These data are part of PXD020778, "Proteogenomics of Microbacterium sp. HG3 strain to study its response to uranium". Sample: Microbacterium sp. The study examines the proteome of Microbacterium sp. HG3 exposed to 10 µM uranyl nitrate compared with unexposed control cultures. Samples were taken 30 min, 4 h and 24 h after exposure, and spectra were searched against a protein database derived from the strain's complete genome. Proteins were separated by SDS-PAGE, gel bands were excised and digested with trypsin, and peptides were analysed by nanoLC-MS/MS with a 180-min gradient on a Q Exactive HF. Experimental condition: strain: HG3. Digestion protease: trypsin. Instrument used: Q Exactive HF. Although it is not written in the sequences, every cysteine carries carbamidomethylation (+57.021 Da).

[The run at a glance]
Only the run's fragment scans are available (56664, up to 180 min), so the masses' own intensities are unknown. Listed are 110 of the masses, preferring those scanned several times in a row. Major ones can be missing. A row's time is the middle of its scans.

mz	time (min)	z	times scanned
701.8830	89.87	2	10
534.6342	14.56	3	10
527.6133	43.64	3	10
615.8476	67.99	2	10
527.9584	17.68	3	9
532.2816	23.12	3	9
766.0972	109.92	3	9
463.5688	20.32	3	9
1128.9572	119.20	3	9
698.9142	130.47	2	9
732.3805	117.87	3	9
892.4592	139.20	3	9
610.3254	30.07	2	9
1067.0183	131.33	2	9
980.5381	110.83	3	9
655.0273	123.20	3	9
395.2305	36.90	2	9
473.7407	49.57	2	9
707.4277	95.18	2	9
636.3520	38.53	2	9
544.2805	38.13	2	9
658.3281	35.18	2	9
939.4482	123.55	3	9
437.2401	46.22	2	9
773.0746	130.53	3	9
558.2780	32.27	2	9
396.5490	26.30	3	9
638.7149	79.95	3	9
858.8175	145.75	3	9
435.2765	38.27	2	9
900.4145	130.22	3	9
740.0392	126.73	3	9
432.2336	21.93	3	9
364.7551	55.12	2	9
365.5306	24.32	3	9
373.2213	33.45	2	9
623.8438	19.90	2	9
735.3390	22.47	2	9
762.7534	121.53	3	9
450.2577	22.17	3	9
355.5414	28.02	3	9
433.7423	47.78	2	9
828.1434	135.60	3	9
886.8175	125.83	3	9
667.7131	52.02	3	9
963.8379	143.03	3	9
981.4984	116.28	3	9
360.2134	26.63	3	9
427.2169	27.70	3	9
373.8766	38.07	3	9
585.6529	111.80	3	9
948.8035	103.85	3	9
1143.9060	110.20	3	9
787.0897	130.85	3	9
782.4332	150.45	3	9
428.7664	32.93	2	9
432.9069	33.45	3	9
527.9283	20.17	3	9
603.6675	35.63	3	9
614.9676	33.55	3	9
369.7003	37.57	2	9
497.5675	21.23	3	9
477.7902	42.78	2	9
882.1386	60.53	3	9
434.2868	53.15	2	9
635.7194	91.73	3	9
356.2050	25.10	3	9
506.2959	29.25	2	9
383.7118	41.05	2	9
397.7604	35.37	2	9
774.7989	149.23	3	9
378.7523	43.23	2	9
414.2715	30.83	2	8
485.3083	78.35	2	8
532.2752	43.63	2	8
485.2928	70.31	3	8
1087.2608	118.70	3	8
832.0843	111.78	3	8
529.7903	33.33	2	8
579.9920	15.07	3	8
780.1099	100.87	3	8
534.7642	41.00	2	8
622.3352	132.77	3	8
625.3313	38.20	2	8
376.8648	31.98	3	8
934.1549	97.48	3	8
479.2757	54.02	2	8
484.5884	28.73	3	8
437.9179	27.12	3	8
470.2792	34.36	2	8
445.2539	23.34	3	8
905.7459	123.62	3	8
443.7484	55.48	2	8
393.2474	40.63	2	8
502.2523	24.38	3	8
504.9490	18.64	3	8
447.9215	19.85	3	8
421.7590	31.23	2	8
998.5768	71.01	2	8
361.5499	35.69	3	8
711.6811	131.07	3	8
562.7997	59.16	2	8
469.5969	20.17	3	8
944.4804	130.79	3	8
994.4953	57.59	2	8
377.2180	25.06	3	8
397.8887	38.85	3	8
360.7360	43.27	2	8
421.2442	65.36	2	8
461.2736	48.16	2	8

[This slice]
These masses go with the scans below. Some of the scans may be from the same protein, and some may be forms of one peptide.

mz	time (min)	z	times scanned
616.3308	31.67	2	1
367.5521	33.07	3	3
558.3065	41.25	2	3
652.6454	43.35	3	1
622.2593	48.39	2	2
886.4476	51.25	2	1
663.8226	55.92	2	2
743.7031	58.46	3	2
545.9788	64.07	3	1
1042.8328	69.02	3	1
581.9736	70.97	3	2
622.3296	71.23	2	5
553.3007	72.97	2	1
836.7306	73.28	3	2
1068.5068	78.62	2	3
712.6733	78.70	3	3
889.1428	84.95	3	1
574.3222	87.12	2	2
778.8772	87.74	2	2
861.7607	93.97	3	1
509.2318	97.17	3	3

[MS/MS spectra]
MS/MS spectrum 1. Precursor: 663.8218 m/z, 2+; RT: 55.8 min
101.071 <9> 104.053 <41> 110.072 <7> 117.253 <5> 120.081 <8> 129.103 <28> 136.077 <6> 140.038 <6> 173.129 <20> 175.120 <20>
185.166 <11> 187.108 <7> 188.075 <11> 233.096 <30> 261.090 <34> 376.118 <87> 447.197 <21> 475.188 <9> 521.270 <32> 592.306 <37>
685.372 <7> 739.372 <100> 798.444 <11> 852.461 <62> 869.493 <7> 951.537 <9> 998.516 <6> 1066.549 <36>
Fragment ions: y1 +R at 175.120, y5 at 521.270, y6 +A at 592.306, y7 +F at 739.372, y8 +I at 852.461, y9 +V at 951.537, y10 +D at 1066.549, b2 +ME at 261.090, b3 +D at 376.118, b4 +V at 475.188, a2 at 233.096, immonium M at 104.053, immonium F at 120.081
Best match: MEDVIFAGTSTR
ID confidence: 0.99
Source protein: Chromosome segregation protein SMC (smc, A0ACD4B1L5, Microbacterium maritypicum)

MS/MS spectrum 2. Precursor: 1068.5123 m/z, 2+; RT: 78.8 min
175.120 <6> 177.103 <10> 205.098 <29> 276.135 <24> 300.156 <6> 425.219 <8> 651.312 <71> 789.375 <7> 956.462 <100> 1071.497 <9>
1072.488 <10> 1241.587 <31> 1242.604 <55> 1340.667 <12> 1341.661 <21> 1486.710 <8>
Fragment ions: y1 +R at 175.120, y3 +SY at 425.219, y5 +PE at 651.312, y8 +PAH at 956.462, y9 +D at 1071.497, y11 +GI at 1241.587, y12 +V at 1340.667, b2 +GF at 205.098, b3 +A at 276.135, y13-NH3 at 1486.710, a2 at 177.103, int(ALD) at 300.156
Best match: GFALDEYVGIDPAHPESYR
ID confidence: 0.90
Source protein: Glucosamine-6-phosphate deaminase (nagB, A0ACD4B915, Microbacterium maritypicum)

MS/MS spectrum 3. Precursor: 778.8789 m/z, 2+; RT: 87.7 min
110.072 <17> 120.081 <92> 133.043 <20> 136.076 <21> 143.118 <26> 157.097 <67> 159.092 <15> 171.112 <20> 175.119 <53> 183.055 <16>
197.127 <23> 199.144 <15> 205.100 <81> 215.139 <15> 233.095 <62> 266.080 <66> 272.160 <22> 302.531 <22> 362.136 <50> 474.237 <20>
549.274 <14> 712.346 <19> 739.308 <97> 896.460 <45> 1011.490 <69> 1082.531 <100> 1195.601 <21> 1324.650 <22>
Fragment ions: y1 +R at 175.119, y5 at 549.274, y6 +Y at 712.346, y8 +AL at 896.460, y9 +D at 1011.490, y10 +A at 1082.531, y11 +I at 1195.601, y12 +E at 1324.650, b2 +TM at 233.095, b3 +E at 362.136, a2 at 205.100, int(GV) at 157.097, immonium Y at 136.076
Best match: TMEIADALYGVSMR
ID confidence: 0.99
Source protein: Chromosome segregation protein SMC (smc, A0ACD4B1L5, Microbacterium maritypicum)

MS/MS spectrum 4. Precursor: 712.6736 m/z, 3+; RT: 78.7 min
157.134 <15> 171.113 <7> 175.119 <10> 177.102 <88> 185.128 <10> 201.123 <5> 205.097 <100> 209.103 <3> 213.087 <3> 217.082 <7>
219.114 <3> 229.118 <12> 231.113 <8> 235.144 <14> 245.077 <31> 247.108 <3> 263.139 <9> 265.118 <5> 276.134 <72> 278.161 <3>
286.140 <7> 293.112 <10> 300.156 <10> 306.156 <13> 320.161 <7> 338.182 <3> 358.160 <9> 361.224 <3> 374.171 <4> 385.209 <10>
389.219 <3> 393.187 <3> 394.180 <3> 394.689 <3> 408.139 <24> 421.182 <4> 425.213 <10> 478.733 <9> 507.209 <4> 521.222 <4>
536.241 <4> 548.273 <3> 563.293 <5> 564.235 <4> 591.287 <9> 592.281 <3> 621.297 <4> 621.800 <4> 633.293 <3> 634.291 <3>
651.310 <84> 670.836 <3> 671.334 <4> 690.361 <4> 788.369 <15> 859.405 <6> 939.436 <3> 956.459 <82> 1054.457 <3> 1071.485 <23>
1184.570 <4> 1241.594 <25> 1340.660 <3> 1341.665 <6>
Same neutral mass as scan 2, in a different charge state and at about the same time. The peaks in common include that scan's b3, y1, y3, y5, y8, y9, y11 and y12.
Fragment ions: y1 +R at 175.119, y2 +Y at 338.182, y3 +S at 425.213, y5 +PE at 651.310, y6 +H at 788.369, y6 2+ at 394.689, y7 +A at 859.405, y8 +P at 956.459, y8 2+ at 478.733, y9 +D at 1071.485, y9 2+ at 536.241, y10 +I at 1184.570, y11 +G at 1241.594, y11 2+ at 621.297, y12 +V at 1340.660, y12 2+ at 670.836, b2 +GF at 205.097, b3 +A at 276.134, b4 +L at 389.219, b6 +DE at 633.293, y8-NH3 at 939.436, y9-NH3 at 1054.457, a2 at 177.102, a4 at 361.224, int(AL-CO) at 157.134, int(GI) at 171.113, int(AL) at 185.128, int(LD-CO) at 201.123, int(AH) at 209.103, int(DP) at 213.087, int(ES) at 217.082, int(FA) at 219.114, int(LD) at 229.118, int(YV-CO) at 235.144, int(DE) at 245.077, int(YV) at 263.139, int(EY-CO) at 265.118, int(GID) at 286.140, int(EY) at 293.112, int(ALD) at 300.156, int(PAH) at 306.156, int(YVG) at 320.161, int(LDE) at 358.160, int(VGID) at 385.209, int(DEY) at 408.139, int(DPAH) at 421.182, int(DEYV) at 507.209, int(LDEY) at 521.222, y11 2+ isotope at 621.800, y12 2+ isotope at 671.334
Best match: GFALDEYVGIDPAHPESYR
ID confidence: 0.99
Source protein: Glucosamine-6-phosphate deaminase (nagB, A0ACD4B915, Microbacterium maritypicum)

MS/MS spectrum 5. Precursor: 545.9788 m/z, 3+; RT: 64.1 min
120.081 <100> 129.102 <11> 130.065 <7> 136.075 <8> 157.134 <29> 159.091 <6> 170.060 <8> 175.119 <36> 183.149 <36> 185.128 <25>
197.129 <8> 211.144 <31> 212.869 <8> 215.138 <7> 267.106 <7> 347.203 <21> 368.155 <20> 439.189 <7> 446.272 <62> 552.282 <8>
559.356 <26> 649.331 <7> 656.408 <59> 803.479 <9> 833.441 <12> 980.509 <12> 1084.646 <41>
Fragment ions: y1 +R at 175.119, y3 +AT at 347.203, y4 +V at 446.272, y5 +L at 559.356, y6 +P at 656.408, y7 +F at 803.479, y10 +PLA at 1084.646, b2 +IA at 185.128, b5 +TEH at 552.282, b6 +P at 649.331, b8 +LA at 833.441, b9 +F at 980.509, a2 at 157.134, int(PL-CO) at 183.149, int(PL) at 211.144, int(EH) at 267.106, int(TEH) at 368.155, immonium F at 120.081
Best match: IATEHPLAFPLVATR
ID confidence: 0.99

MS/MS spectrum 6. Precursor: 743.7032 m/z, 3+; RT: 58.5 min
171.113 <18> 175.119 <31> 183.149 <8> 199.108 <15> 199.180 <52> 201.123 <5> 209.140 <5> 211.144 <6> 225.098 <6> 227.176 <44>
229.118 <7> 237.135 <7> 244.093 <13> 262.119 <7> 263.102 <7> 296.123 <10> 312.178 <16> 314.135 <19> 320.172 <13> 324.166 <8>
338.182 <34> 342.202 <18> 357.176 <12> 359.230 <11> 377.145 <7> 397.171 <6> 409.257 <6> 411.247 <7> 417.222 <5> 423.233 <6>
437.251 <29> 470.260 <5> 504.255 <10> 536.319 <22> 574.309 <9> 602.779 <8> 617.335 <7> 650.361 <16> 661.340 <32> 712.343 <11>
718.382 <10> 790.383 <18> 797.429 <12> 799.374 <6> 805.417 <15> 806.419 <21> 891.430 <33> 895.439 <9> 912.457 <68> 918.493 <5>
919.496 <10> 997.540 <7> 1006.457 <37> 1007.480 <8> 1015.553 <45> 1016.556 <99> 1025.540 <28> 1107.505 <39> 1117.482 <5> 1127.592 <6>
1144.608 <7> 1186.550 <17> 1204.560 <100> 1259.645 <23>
Fragment ions: y1 +R at 175.119, y2 +H at 312.178, y3 +V at 411.247, y4 +Y at 574.309, y5 +S at 661.340, y6 +E at 790.383, y7 +T at 891.430, y8 +D at 1006.457, y9 +T at 1107.505, y10 +P at 1204.560, y10 2+ at 602.779, b2 +IS at 201.123, b3 +H at 338.182, b4 +V at 437.251, b5 +V at 536.319, b6 +N at 650.361, b7 +F at 797.429, b8 +D at 912.457, b9 +I at 1025.540, y10-H2O at 1186.550, b3-H2O at 320.172, a4 at 409.257, a9 at 997.540, int(PT-CO) at 171.113, int(IP-CO) at 183.149, int(PT) at 199.108, int(HV-CO) at 209.140, int(IP) at 211.144, int(SH) at 225.098, int(DI) at 229.118, int(HV) at 237.135, int(NF) at 262.119, int(FD) at 263.102, int(PTD-H2O) at 296.123, int(PTD) at 314.135, int(SHV) at 324.166, int(NFD) at 377.145, int(SHVV) at 423.233
Best match: ISHVVNFDIPTDTESYVHR
ID confidence: 0.99

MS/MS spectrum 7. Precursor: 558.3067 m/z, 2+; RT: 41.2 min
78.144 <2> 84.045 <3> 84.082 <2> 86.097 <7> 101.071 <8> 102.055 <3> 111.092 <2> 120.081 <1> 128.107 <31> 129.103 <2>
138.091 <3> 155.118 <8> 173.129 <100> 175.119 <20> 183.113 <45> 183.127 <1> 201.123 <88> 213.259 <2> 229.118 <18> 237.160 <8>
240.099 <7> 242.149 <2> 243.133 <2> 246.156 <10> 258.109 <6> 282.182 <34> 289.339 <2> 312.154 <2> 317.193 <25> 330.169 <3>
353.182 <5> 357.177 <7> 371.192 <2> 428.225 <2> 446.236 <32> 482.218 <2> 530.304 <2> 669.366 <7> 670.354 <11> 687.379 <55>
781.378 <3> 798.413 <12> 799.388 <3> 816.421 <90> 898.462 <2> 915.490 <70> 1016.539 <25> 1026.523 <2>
Fragment ions: y1 +R at 175.119, y2 +A at 246.156, y3 +A at 317.193, y4 +E at 446.236, y6 +QL at 687.379, y7 +E at 816.421, y8 +V at 915.490, y9 +T at 1016.539, b2 +VT at 201.123, y4-H2O at 428.225, y6-H2O at 669.366, y6-NH3 at 670.354, y7-H2O at 798.413, y7-NH3 at 799.388, y8-NH3 at 898.462, b2-H2O at 183.113, b3-H2O at 282.182, a2 at 173.129, int(VE) at 229.118, int(EQ-H2O) at 240.099, int(QL) at 242.149, int(LE) at 243.133, int(EQ) at 258.109, int(TVE-H2O) at 312.154, int(TVE) at 330.169, int(EQL-H2O) at 353.182, int(VEQ) at 357.177, int(EQL) at 371.192, immonium E-H2O at 84.045, immonium L/I at 86.097, immonium Q at 101.071, immonium E at 102.055
Best match: VTVEQLEAAR
ID confidence: 0.99
Source protein: Aminotransferase (PWF71_13545, A0AAJ5SKU3, Microbacterium maritypicum)

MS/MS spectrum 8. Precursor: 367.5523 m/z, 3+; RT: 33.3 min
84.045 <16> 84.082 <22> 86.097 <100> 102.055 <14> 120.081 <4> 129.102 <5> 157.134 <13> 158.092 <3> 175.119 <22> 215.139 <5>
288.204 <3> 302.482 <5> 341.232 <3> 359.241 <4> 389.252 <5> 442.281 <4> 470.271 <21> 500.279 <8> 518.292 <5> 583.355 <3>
Fragment ions: y1 +R at 175.119, y2 +L at 288.204, y3 +T at 389.252, y4 +E at 518.292, b3 +ARL at 341.232, b4 +E at 470.271, b5 +I at 583.355, y1-NH3 at 158.092, y4-H2O at 500.279, int(TL) at 215.139, immonium E-H2O at 84.045, immonium L/I at 86.097, immonium E at 102.055
Best match: ARLEIETLR
ID confidence: 0.99
Source protein: Chromosome segregation protein SMC (smc, A0ACD4B1L5, Microbacterium maritypicum)

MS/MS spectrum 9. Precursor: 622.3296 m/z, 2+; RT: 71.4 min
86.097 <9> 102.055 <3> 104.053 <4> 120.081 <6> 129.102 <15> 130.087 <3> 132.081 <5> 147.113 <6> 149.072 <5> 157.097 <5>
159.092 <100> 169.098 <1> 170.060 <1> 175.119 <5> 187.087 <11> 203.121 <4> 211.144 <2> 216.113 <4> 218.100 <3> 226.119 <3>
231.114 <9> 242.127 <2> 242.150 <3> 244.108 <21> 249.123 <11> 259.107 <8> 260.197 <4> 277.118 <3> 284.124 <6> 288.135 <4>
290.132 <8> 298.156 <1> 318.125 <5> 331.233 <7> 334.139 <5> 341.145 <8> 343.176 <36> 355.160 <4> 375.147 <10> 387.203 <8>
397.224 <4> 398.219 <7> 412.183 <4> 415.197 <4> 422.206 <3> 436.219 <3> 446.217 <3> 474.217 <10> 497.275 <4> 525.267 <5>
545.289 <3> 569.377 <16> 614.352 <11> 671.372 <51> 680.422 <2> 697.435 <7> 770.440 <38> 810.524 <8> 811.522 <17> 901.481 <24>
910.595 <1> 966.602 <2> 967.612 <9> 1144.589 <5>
Fragment ions: y1 +K at 147.113, y2 +I at 260.197, y3 +A at 331.233, y6 +PAD at 614.352, y7 +G at 671.372, y8 +V at 770.440, y9 +M at 901.481, y11 +GW at 1144.589, b2 +VG at 157.097, b3 +W at 343.176, b4 +M at 474.217, y1-NH3 at 130.087, a2 at 129.102, int(PA) at 169.098, int(MV-CO) at 203.121, int(GW-CO) at 216.113, int(GPA) at 226.119, int(MV) at 231.114, int(GW) at 244.108, int(PAD) at 284.124, int(MVG) at 288.135, int(WM-CO) at 290.132, int(WM) at 318.125, int(GPAD) at 341.145, int(PADA) at 355.160, int(GWM) at 375.147, immonium L/I at 86.097, immonium M at 104.053, immonium W at 159.092
Best match: VGWMVGPADAIK
ID confidence: 0.99
Source protein: Aminotransferase (PWF71_13545, A0AAJ5SKU3, Microbacterium maritypicum)

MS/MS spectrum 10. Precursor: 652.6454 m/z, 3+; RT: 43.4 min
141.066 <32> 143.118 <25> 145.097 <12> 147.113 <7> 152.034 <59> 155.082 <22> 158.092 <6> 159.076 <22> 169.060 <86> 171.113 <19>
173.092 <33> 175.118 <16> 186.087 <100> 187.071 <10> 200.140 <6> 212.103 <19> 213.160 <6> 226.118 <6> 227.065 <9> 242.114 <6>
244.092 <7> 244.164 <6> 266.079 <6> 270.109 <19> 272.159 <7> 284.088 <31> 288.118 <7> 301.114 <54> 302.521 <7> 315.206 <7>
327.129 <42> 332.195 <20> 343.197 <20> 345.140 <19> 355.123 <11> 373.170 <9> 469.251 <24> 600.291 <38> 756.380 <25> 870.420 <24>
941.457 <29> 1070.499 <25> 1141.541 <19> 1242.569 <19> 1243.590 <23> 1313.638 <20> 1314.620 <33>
Fragment ions: y1 +K at 147.113, y3 +NA at 332.195, y4 +H at 469.251, y5 +M at 600.291, y7 +GV at 756.380, y8 +N at 870.420, y9 +A at 941.457, y10 +E at 1070.499, y11 +A at 1141.541, y12 +T at 1242.569, y13 +A at 1313.638, b2 +GQ at 186.087, b3 +D at 301.114, y2-H2O at 200.140, b2-NH3 at 169.060, b3-NH3 at 284.088, b4-NH3 at 355.123, a2 at 158.092, int(TG-H2O) at 141.066, int(GI-CO) at 143.118, int(AT-CO) at 145.097, int(AT-H2O) at 155.082, int(TG) at 159.076, int(GI) at 171.113, int(AT) at 173.092, int(DA) at 187.071, int(QD) at 244.092, int(DAT-H2O) at 270.109, int(TGI) at 272.159, int(DAT) at 288.118, int(ATGI) at 343.197, int(DATG) at 345.140, int(ATAE) at 373.170
Best match: GQDATGIATAEANGVMHNAK
ID confidence: 0.99
Source protein: Amidophosphoribosyltransferase (purF, A0A4Y4B4J9, Microbacterium maritypicum)

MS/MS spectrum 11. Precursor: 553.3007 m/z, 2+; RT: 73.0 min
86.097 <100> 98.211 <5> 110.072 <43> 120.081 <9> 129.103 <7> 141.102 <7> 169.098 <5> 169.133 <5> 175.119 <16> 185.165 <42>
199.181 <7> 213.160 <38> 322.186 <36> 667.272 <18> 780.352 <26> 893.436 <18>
Fragment ions: y1 +R at 175.119, y2 +F at 322.186, y5 +DDD at 667.272, y6 +L at 780.352, y7 +I at 893.436, b2 +VL at 213.160, a2 at 185.165, immonium L/I at 86.097, immonium F at 120.081
Best match: VLILDDDFR
ID confidence: 0.99
Source protein: Transcriptional regulatory protein (PWF71_10075, A0AAJ5V9S6, Microbacterium maritypicum)

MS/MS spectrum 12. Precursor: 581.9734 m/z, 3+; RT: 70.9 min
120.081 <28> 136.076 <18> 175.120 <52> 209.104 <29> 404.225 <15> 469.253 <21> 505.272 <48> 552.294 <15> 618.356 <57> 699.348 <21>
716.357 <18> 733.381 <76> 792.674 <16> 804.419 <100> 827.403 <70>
Fragment ions: y1 +R at 175.120, y3 +QT at 404.225, y4 +T at 505.272, y5 +L at 618.356, y6 +D at 733.381, y7 +A at 804.419, b2 +HA at 209.104, b4 +FL at 469.253, b6 +TE at 699.348, b7 +Q at 827.403, y6-NH3 at 716.357, b5-H2O at 552.294, immonium F at 120.081
Best match: HAFLTEQLADLTQTR
ID confidence: 0.99
Source protein: Chromosome segregation protein SMC (smc, A0ACD4B1L5, Microbacterium maritypicum)

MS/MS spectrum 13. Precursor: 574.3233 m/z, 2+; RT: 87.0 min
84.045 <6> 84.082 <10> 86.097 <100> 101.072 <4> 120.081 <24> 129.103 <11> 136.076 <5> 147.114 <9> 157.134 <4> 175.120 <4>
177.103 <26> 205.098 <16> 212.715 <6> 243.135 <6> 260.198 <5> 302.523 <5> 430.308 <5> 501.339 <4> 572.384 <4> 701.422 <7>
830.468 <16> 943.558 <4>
Fragment ions: y1 +K at 147.114, y2 +L at 260.198, y4 +GI at 430.308, y5 +A at 501.339, y6 +A at 572.384, y7 +E at 701.422, y8 +E at 830.468, y9 +I at 943.558, b2 +GF at 205.098, y1-H2O at 129.103, a2 at 177.103, int(IE) at 243.135, immonium E-H2O at 84.045, immonium K-NH3 at 84.082, immonium L/I at 86.097, immonium F at 120.081
Best match: GFIEEAAGILK
ID confidence: 0.99
Source protein: Chromosome segregation protein SMC (smc, A0ACD4B1L5, Microbacterium maritypicum)

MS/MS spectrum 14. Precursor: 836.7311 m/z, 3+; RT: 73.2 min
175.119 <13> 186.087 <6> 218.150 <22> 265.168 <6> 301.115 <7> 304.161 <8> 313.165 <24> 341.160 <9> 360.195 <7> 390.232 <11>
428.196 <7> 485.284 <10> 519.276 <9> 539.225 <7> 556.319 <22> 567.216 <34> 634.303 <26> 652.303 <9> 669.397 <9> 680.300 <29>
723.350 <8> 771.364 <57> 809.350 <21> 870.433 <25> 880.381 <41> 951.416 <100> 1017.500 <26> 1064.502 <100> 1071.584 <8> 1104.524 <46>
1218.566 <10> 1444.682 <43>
Fragment ions: y2 +AK at 218.150, y4 +AT at 390.232, y5 +E at 519.276, y6 +D at 634.303, y7 +H at 771.364, y8 +V at 870.433, y9 +F at 1017.500, y10 +S at 1104.524, y13 +PGW at 1444.682, b2 +GQ at 186.087, b3 +D at 301.115, b5 +EH at 567.216, b6 +L at 680.300, b7 +E at 809.350, b8 +A at 880.381, b9 +A at 951.416, b10 +L at 1064.502, b12 +PG at 1218.566, a6 at 652.303, int(PGW) at 341.160, int(PGWS) at 428.196
Best match: GQDEHLEAALPGWSFVHDEATAK
ID confidence: 0.99
Source protein: Exodeoxyribonuclease III (F6W70_15105, A0AAD3ZYR8, Microbacterium maritypicum)

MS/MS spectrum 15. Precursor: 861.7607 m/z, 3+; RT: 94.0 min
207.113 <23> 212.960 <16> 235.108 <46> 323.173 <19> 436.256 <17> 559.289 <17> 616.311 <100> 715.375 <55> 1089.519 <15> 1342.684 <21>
Fragment ions: y6 at 559.289, y7 +G at 616.311, y8 +V at 715.375, y11 +TCI at 1089.519, y14 +PGV at 1342.684, b2 +SF at 235.108, a2 at 207.113
Best match: SFAQPTSFVFEPGVTCIVGPNGSGK
ID confidence: 0.90
Source protein: Chromosome segregation protein SMC (smc, A0ACD4B1L5, Microbacterium maritypicum)

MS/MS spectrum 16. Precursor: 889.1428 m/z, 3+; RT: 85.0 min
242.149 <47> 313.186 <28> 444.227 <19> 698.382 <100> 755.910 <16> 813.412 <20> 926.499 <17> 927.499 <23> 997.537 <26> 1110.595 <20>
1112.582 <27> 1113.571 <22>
Fragment ions: y6 at 698.382, y7 +D at 813.412, y8 +I at 926.499, y9 +A at 997.537, y10 +L at 1110.595, b10 at 927.499, b13 +GGA at 1112.582, int(QL) at 242.149, int(PAFQ) at 444.227
Best match: KAQSAGSSPLGGAPAFQLAIDPESLPR
ID confidence: 0.90

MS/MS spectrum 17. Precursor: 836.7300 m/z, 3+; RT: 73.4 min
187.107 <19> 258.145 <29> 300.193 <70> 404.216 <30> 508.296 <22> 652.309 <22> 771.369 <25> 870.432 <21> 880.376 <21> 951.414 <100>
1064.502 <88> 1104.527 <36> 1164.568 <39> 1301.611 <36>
Same precursor as scan 14 and at about the same time. Shared peaks include scan 14's b8, b9, b10, y7, y8 and y10.
Fragment ions: y7 at 771.369, y8 +V at 870.432, y10 +SF at 1104.527, b8 at 880.376, b9 +A at 951.414, b10 +L at 1064.502, y4-NH3 2+ at 187.107
Best match: GQDEHLEAALPGWSFVHDEATAK
ID confidence: 0.90
Source protein: Exodeoxyribonuclease III (F6W70_15105, A0AAD3ZYR8, Microbacterium maritypicum)

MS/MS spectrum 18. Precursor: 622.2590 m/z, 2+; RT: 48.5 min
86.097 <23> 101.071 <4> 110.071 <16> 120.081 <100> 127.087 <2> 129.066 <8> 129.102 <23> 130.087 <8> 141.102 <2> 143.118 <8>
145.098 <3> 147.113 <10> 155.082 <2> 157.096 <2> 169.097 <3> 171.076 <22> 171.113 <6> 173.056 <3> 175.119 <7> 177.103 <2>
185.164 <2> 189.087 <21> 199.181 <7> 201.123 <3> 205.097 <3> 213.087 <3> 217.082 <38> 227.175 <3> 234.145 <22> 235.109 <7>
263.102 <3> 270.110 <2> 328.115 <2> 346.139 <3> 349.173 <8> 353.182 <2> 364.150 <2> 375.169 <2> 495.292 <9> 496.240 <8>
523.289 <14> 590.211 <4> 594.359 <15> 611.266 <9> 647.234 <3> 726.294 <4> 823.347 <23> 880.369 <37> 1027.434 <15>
Fragment ions: y1 +K at 147.113, y2 +S at 234.145, y3 +D at 349.173, y4 +F at 496.240, y5 +D at 611.266, y6 +D at 726.294, y7 +P at 823.347, y8 +G at 880.369, y9 +F at 1027.434, b2 +TD at 217.082, b3 +F at 364.150, y1-H2O at 129.102, y1-NH3 at 130.087, b3-H2O at 346.139, a2 at 189.087, int(GP-CO) at 127.087, int(GP) at 155.082, int(FG-CO) at 177.103, int(FG) at 205.097, int(PD) at 213.087, int(DF-CO) at 235.109, int(DF) at 263.102, int(GPD) at 270.110, int(PDD) at 328.115, int(PDDFD) at 590.211, immonium F at 120.081
Best match: TDFGPDDFDSK
ID confidence: 0.99
Source protein: Exodeoxyribonuclease III (F6W70_15105, A0AAD3ZYR8, Microbacterium maritypicum)

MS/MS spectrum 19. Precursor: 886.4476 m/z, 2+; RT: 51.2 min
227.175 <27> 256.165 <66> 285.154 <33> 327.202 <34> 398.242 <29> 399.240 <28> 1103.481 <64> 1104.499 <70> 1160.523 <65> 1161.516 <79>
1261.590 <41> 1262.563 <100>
Fragment ions: y10 at 1160.523, y11 +T at 1261.590, b3 +AAI at 256.165, b4 +A at 327.202, b5 +A at 398.242
Best match: AAIAALTGPQDEAEKMR
ID confidence: 0.90
Source protein: Aminotransferase (PWF71_13545, A0AAJ5SKU3, Microbacterium maritypicum)

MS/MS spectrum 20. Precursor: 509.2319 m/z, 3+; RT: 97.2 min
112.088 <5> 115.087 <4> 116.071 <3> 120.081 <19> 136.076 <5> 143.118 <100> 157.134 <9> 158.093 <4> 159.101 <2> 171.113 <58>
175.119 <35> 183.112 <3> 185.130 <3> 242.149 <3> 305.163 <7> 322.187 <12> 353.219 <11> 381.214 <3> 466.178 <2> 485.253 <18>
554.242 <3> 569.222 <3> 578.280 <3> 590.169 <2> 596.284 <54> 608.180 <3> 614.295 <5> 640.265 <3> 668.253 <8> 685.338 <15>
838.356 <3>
Fragment ions: nothing assigned
Best match: none found

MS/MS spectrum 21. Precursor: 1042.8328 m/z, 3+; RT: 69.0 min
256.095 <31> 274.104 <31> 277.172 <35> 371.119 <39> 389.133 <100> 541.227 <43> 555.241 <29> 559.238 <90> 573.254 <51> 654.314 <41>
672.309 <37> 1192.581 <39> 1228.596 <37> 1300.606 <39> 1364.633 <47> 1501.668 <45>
Fragment ions: y12 at 1192.581, y14 +GD at 1364.633, y15 +H at 1501.668, b6 at 573.254, b7 +V at 672.309, b6-H2O at 555.241, b7-H2O at 654.314, int(DGT-H2O) at 256.095, int(DGT) at 274.104, int(DGTD) at 389.133
Best match: AIDGTDVPVVAQSICVHGDSPGSVAM(ox)AAETR
ID confidence: 0.60

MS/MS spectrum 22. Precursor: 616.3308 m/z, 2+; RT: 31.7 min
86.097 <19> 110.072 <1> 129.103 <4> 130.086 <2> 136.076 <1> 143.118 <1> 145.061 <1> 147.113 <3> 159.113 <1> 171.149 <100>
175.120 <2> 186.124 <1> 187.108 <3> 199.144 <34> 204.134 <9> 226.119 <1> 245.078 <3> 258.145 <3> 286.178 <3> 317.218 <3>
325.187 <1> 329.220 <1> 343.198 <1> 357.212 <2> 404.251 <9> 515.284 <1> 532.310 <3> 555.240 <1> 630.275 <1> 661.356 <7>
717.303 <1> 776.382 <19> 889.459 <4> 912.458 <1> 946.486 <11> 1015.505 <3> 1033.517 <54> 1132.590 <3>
Fragment ions: y1 +K at 147.113, y2 +G at 204.134, y3 +L at 317.218, y4 +S at 404.251, y5 +Q at 532.310, y6 +E at 661.356, y7 +D at 776.382, y8 +I at 889.459, y9 +G at 946.486, y10 +S at 1033.517, y11 +V at 1132.590, b2 +VV at 199.144, b3 +S at 286.178, b4 +G at 343.198, y1-H2O at 129.103, y1-NH3 at 130.086, y2-H2O at 186.124, y2-NH3 at 187.108, y5-NH3 at 515.284, y10-H2O at 1015.505, b4-H2O at 325.187, a2 at 171.149, int(SG) at 145.061, int(DE) at 245.078, int(SGI) at 258.145, int(VSGI) at 357.212, immonium L/I at 86.097
Best match: VVSGIDEQSLGK
ID confidence: 0.99

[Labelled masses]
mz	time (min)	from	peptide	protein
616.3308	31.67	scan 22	VVSGIDEQSLGK	-
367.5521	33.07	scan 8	ARLEIETLR	smc
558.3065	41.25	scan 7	VTVEQLEAAR	Aminotransferase (A0AAJ5SKU3)
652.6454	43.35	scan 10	GQDATGIATAEANGVMHNAK	purF
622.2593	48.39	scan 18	TDFGPDDFDSK	Exodeoxyribonuclease III (A0AAD3ZYR8)
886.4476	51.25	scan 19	AAIAALTGPQDEAEKMR	Aminotransferase (A0AAJ5SKU3)
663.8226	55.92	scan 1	MEDVIFAGTSTR	smc
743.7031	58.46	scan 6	ISHVVNFDIPTDTESYVHR	-
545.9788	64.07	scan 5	IATEHPLAFPLVATR	-
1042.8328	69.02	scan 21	AIDGTDVPVVAQSICVHGDSPGSVAM(ox)AAETR (uncertain)	-
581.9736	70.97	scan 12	HAFLTEQLADLTQTR	smc
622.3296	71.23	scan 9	VGWMVGPADAIK	Aminotransferase (A0AAJ5SKU3)
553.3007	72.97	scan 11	VLILDDDFR	Transcriptional regulatory protein (A0AAJ5V9S6)
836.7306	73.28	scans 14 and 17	GQDEHLEAALPGWSFVHDEATAK	Exodeoxyribonuclease III (A0AAD3ZYR8)
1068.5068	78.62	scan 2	GFALDEYVGIDPAHPESYR	nagB
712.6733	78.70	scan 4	GFALDEYVGIDPAHPESYR	nagB
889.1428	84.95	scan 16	KAQSAGSSPLGGAPAFQLAIDPESLPR	-
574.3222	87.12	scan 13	GFIEEAAGILK	smc
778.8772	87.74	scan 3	TMEIADALYGVSMR	smc
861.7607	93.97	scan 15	SFAQPTSFVFEPGVTCIVGPNGSGK	smc
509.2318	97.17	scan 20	not assigned	-

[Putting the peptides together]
- Scans 1, 3, 8, 12, 13 and 15: 6 peptides of Chromosome segregation protein SMC (smc, A0ACD4B1L5, Microbacterium maritypicum). These scans cover residues 13-37, 61-72, 159-169, 787-795, 997-1011 and 1149-1162 of its 1182 residues.
- Scans 7, 9 and 19: 3 peptides of Aminotransferase (PWF71_13545, A0AAJ5SKU3, Microbacterium maritypicum). These scans cover residues 156-165, 251-262 and 282-298 of its 399 residues.
- Scans 14, 17 and 18: 2 peptides of Exodeoxyribonuclease III (F6W70_15105, A0AAD3ZYR8, Microbacterium maritypicum). These scans cover residues 51-73 and 91-101 of its 289 residues.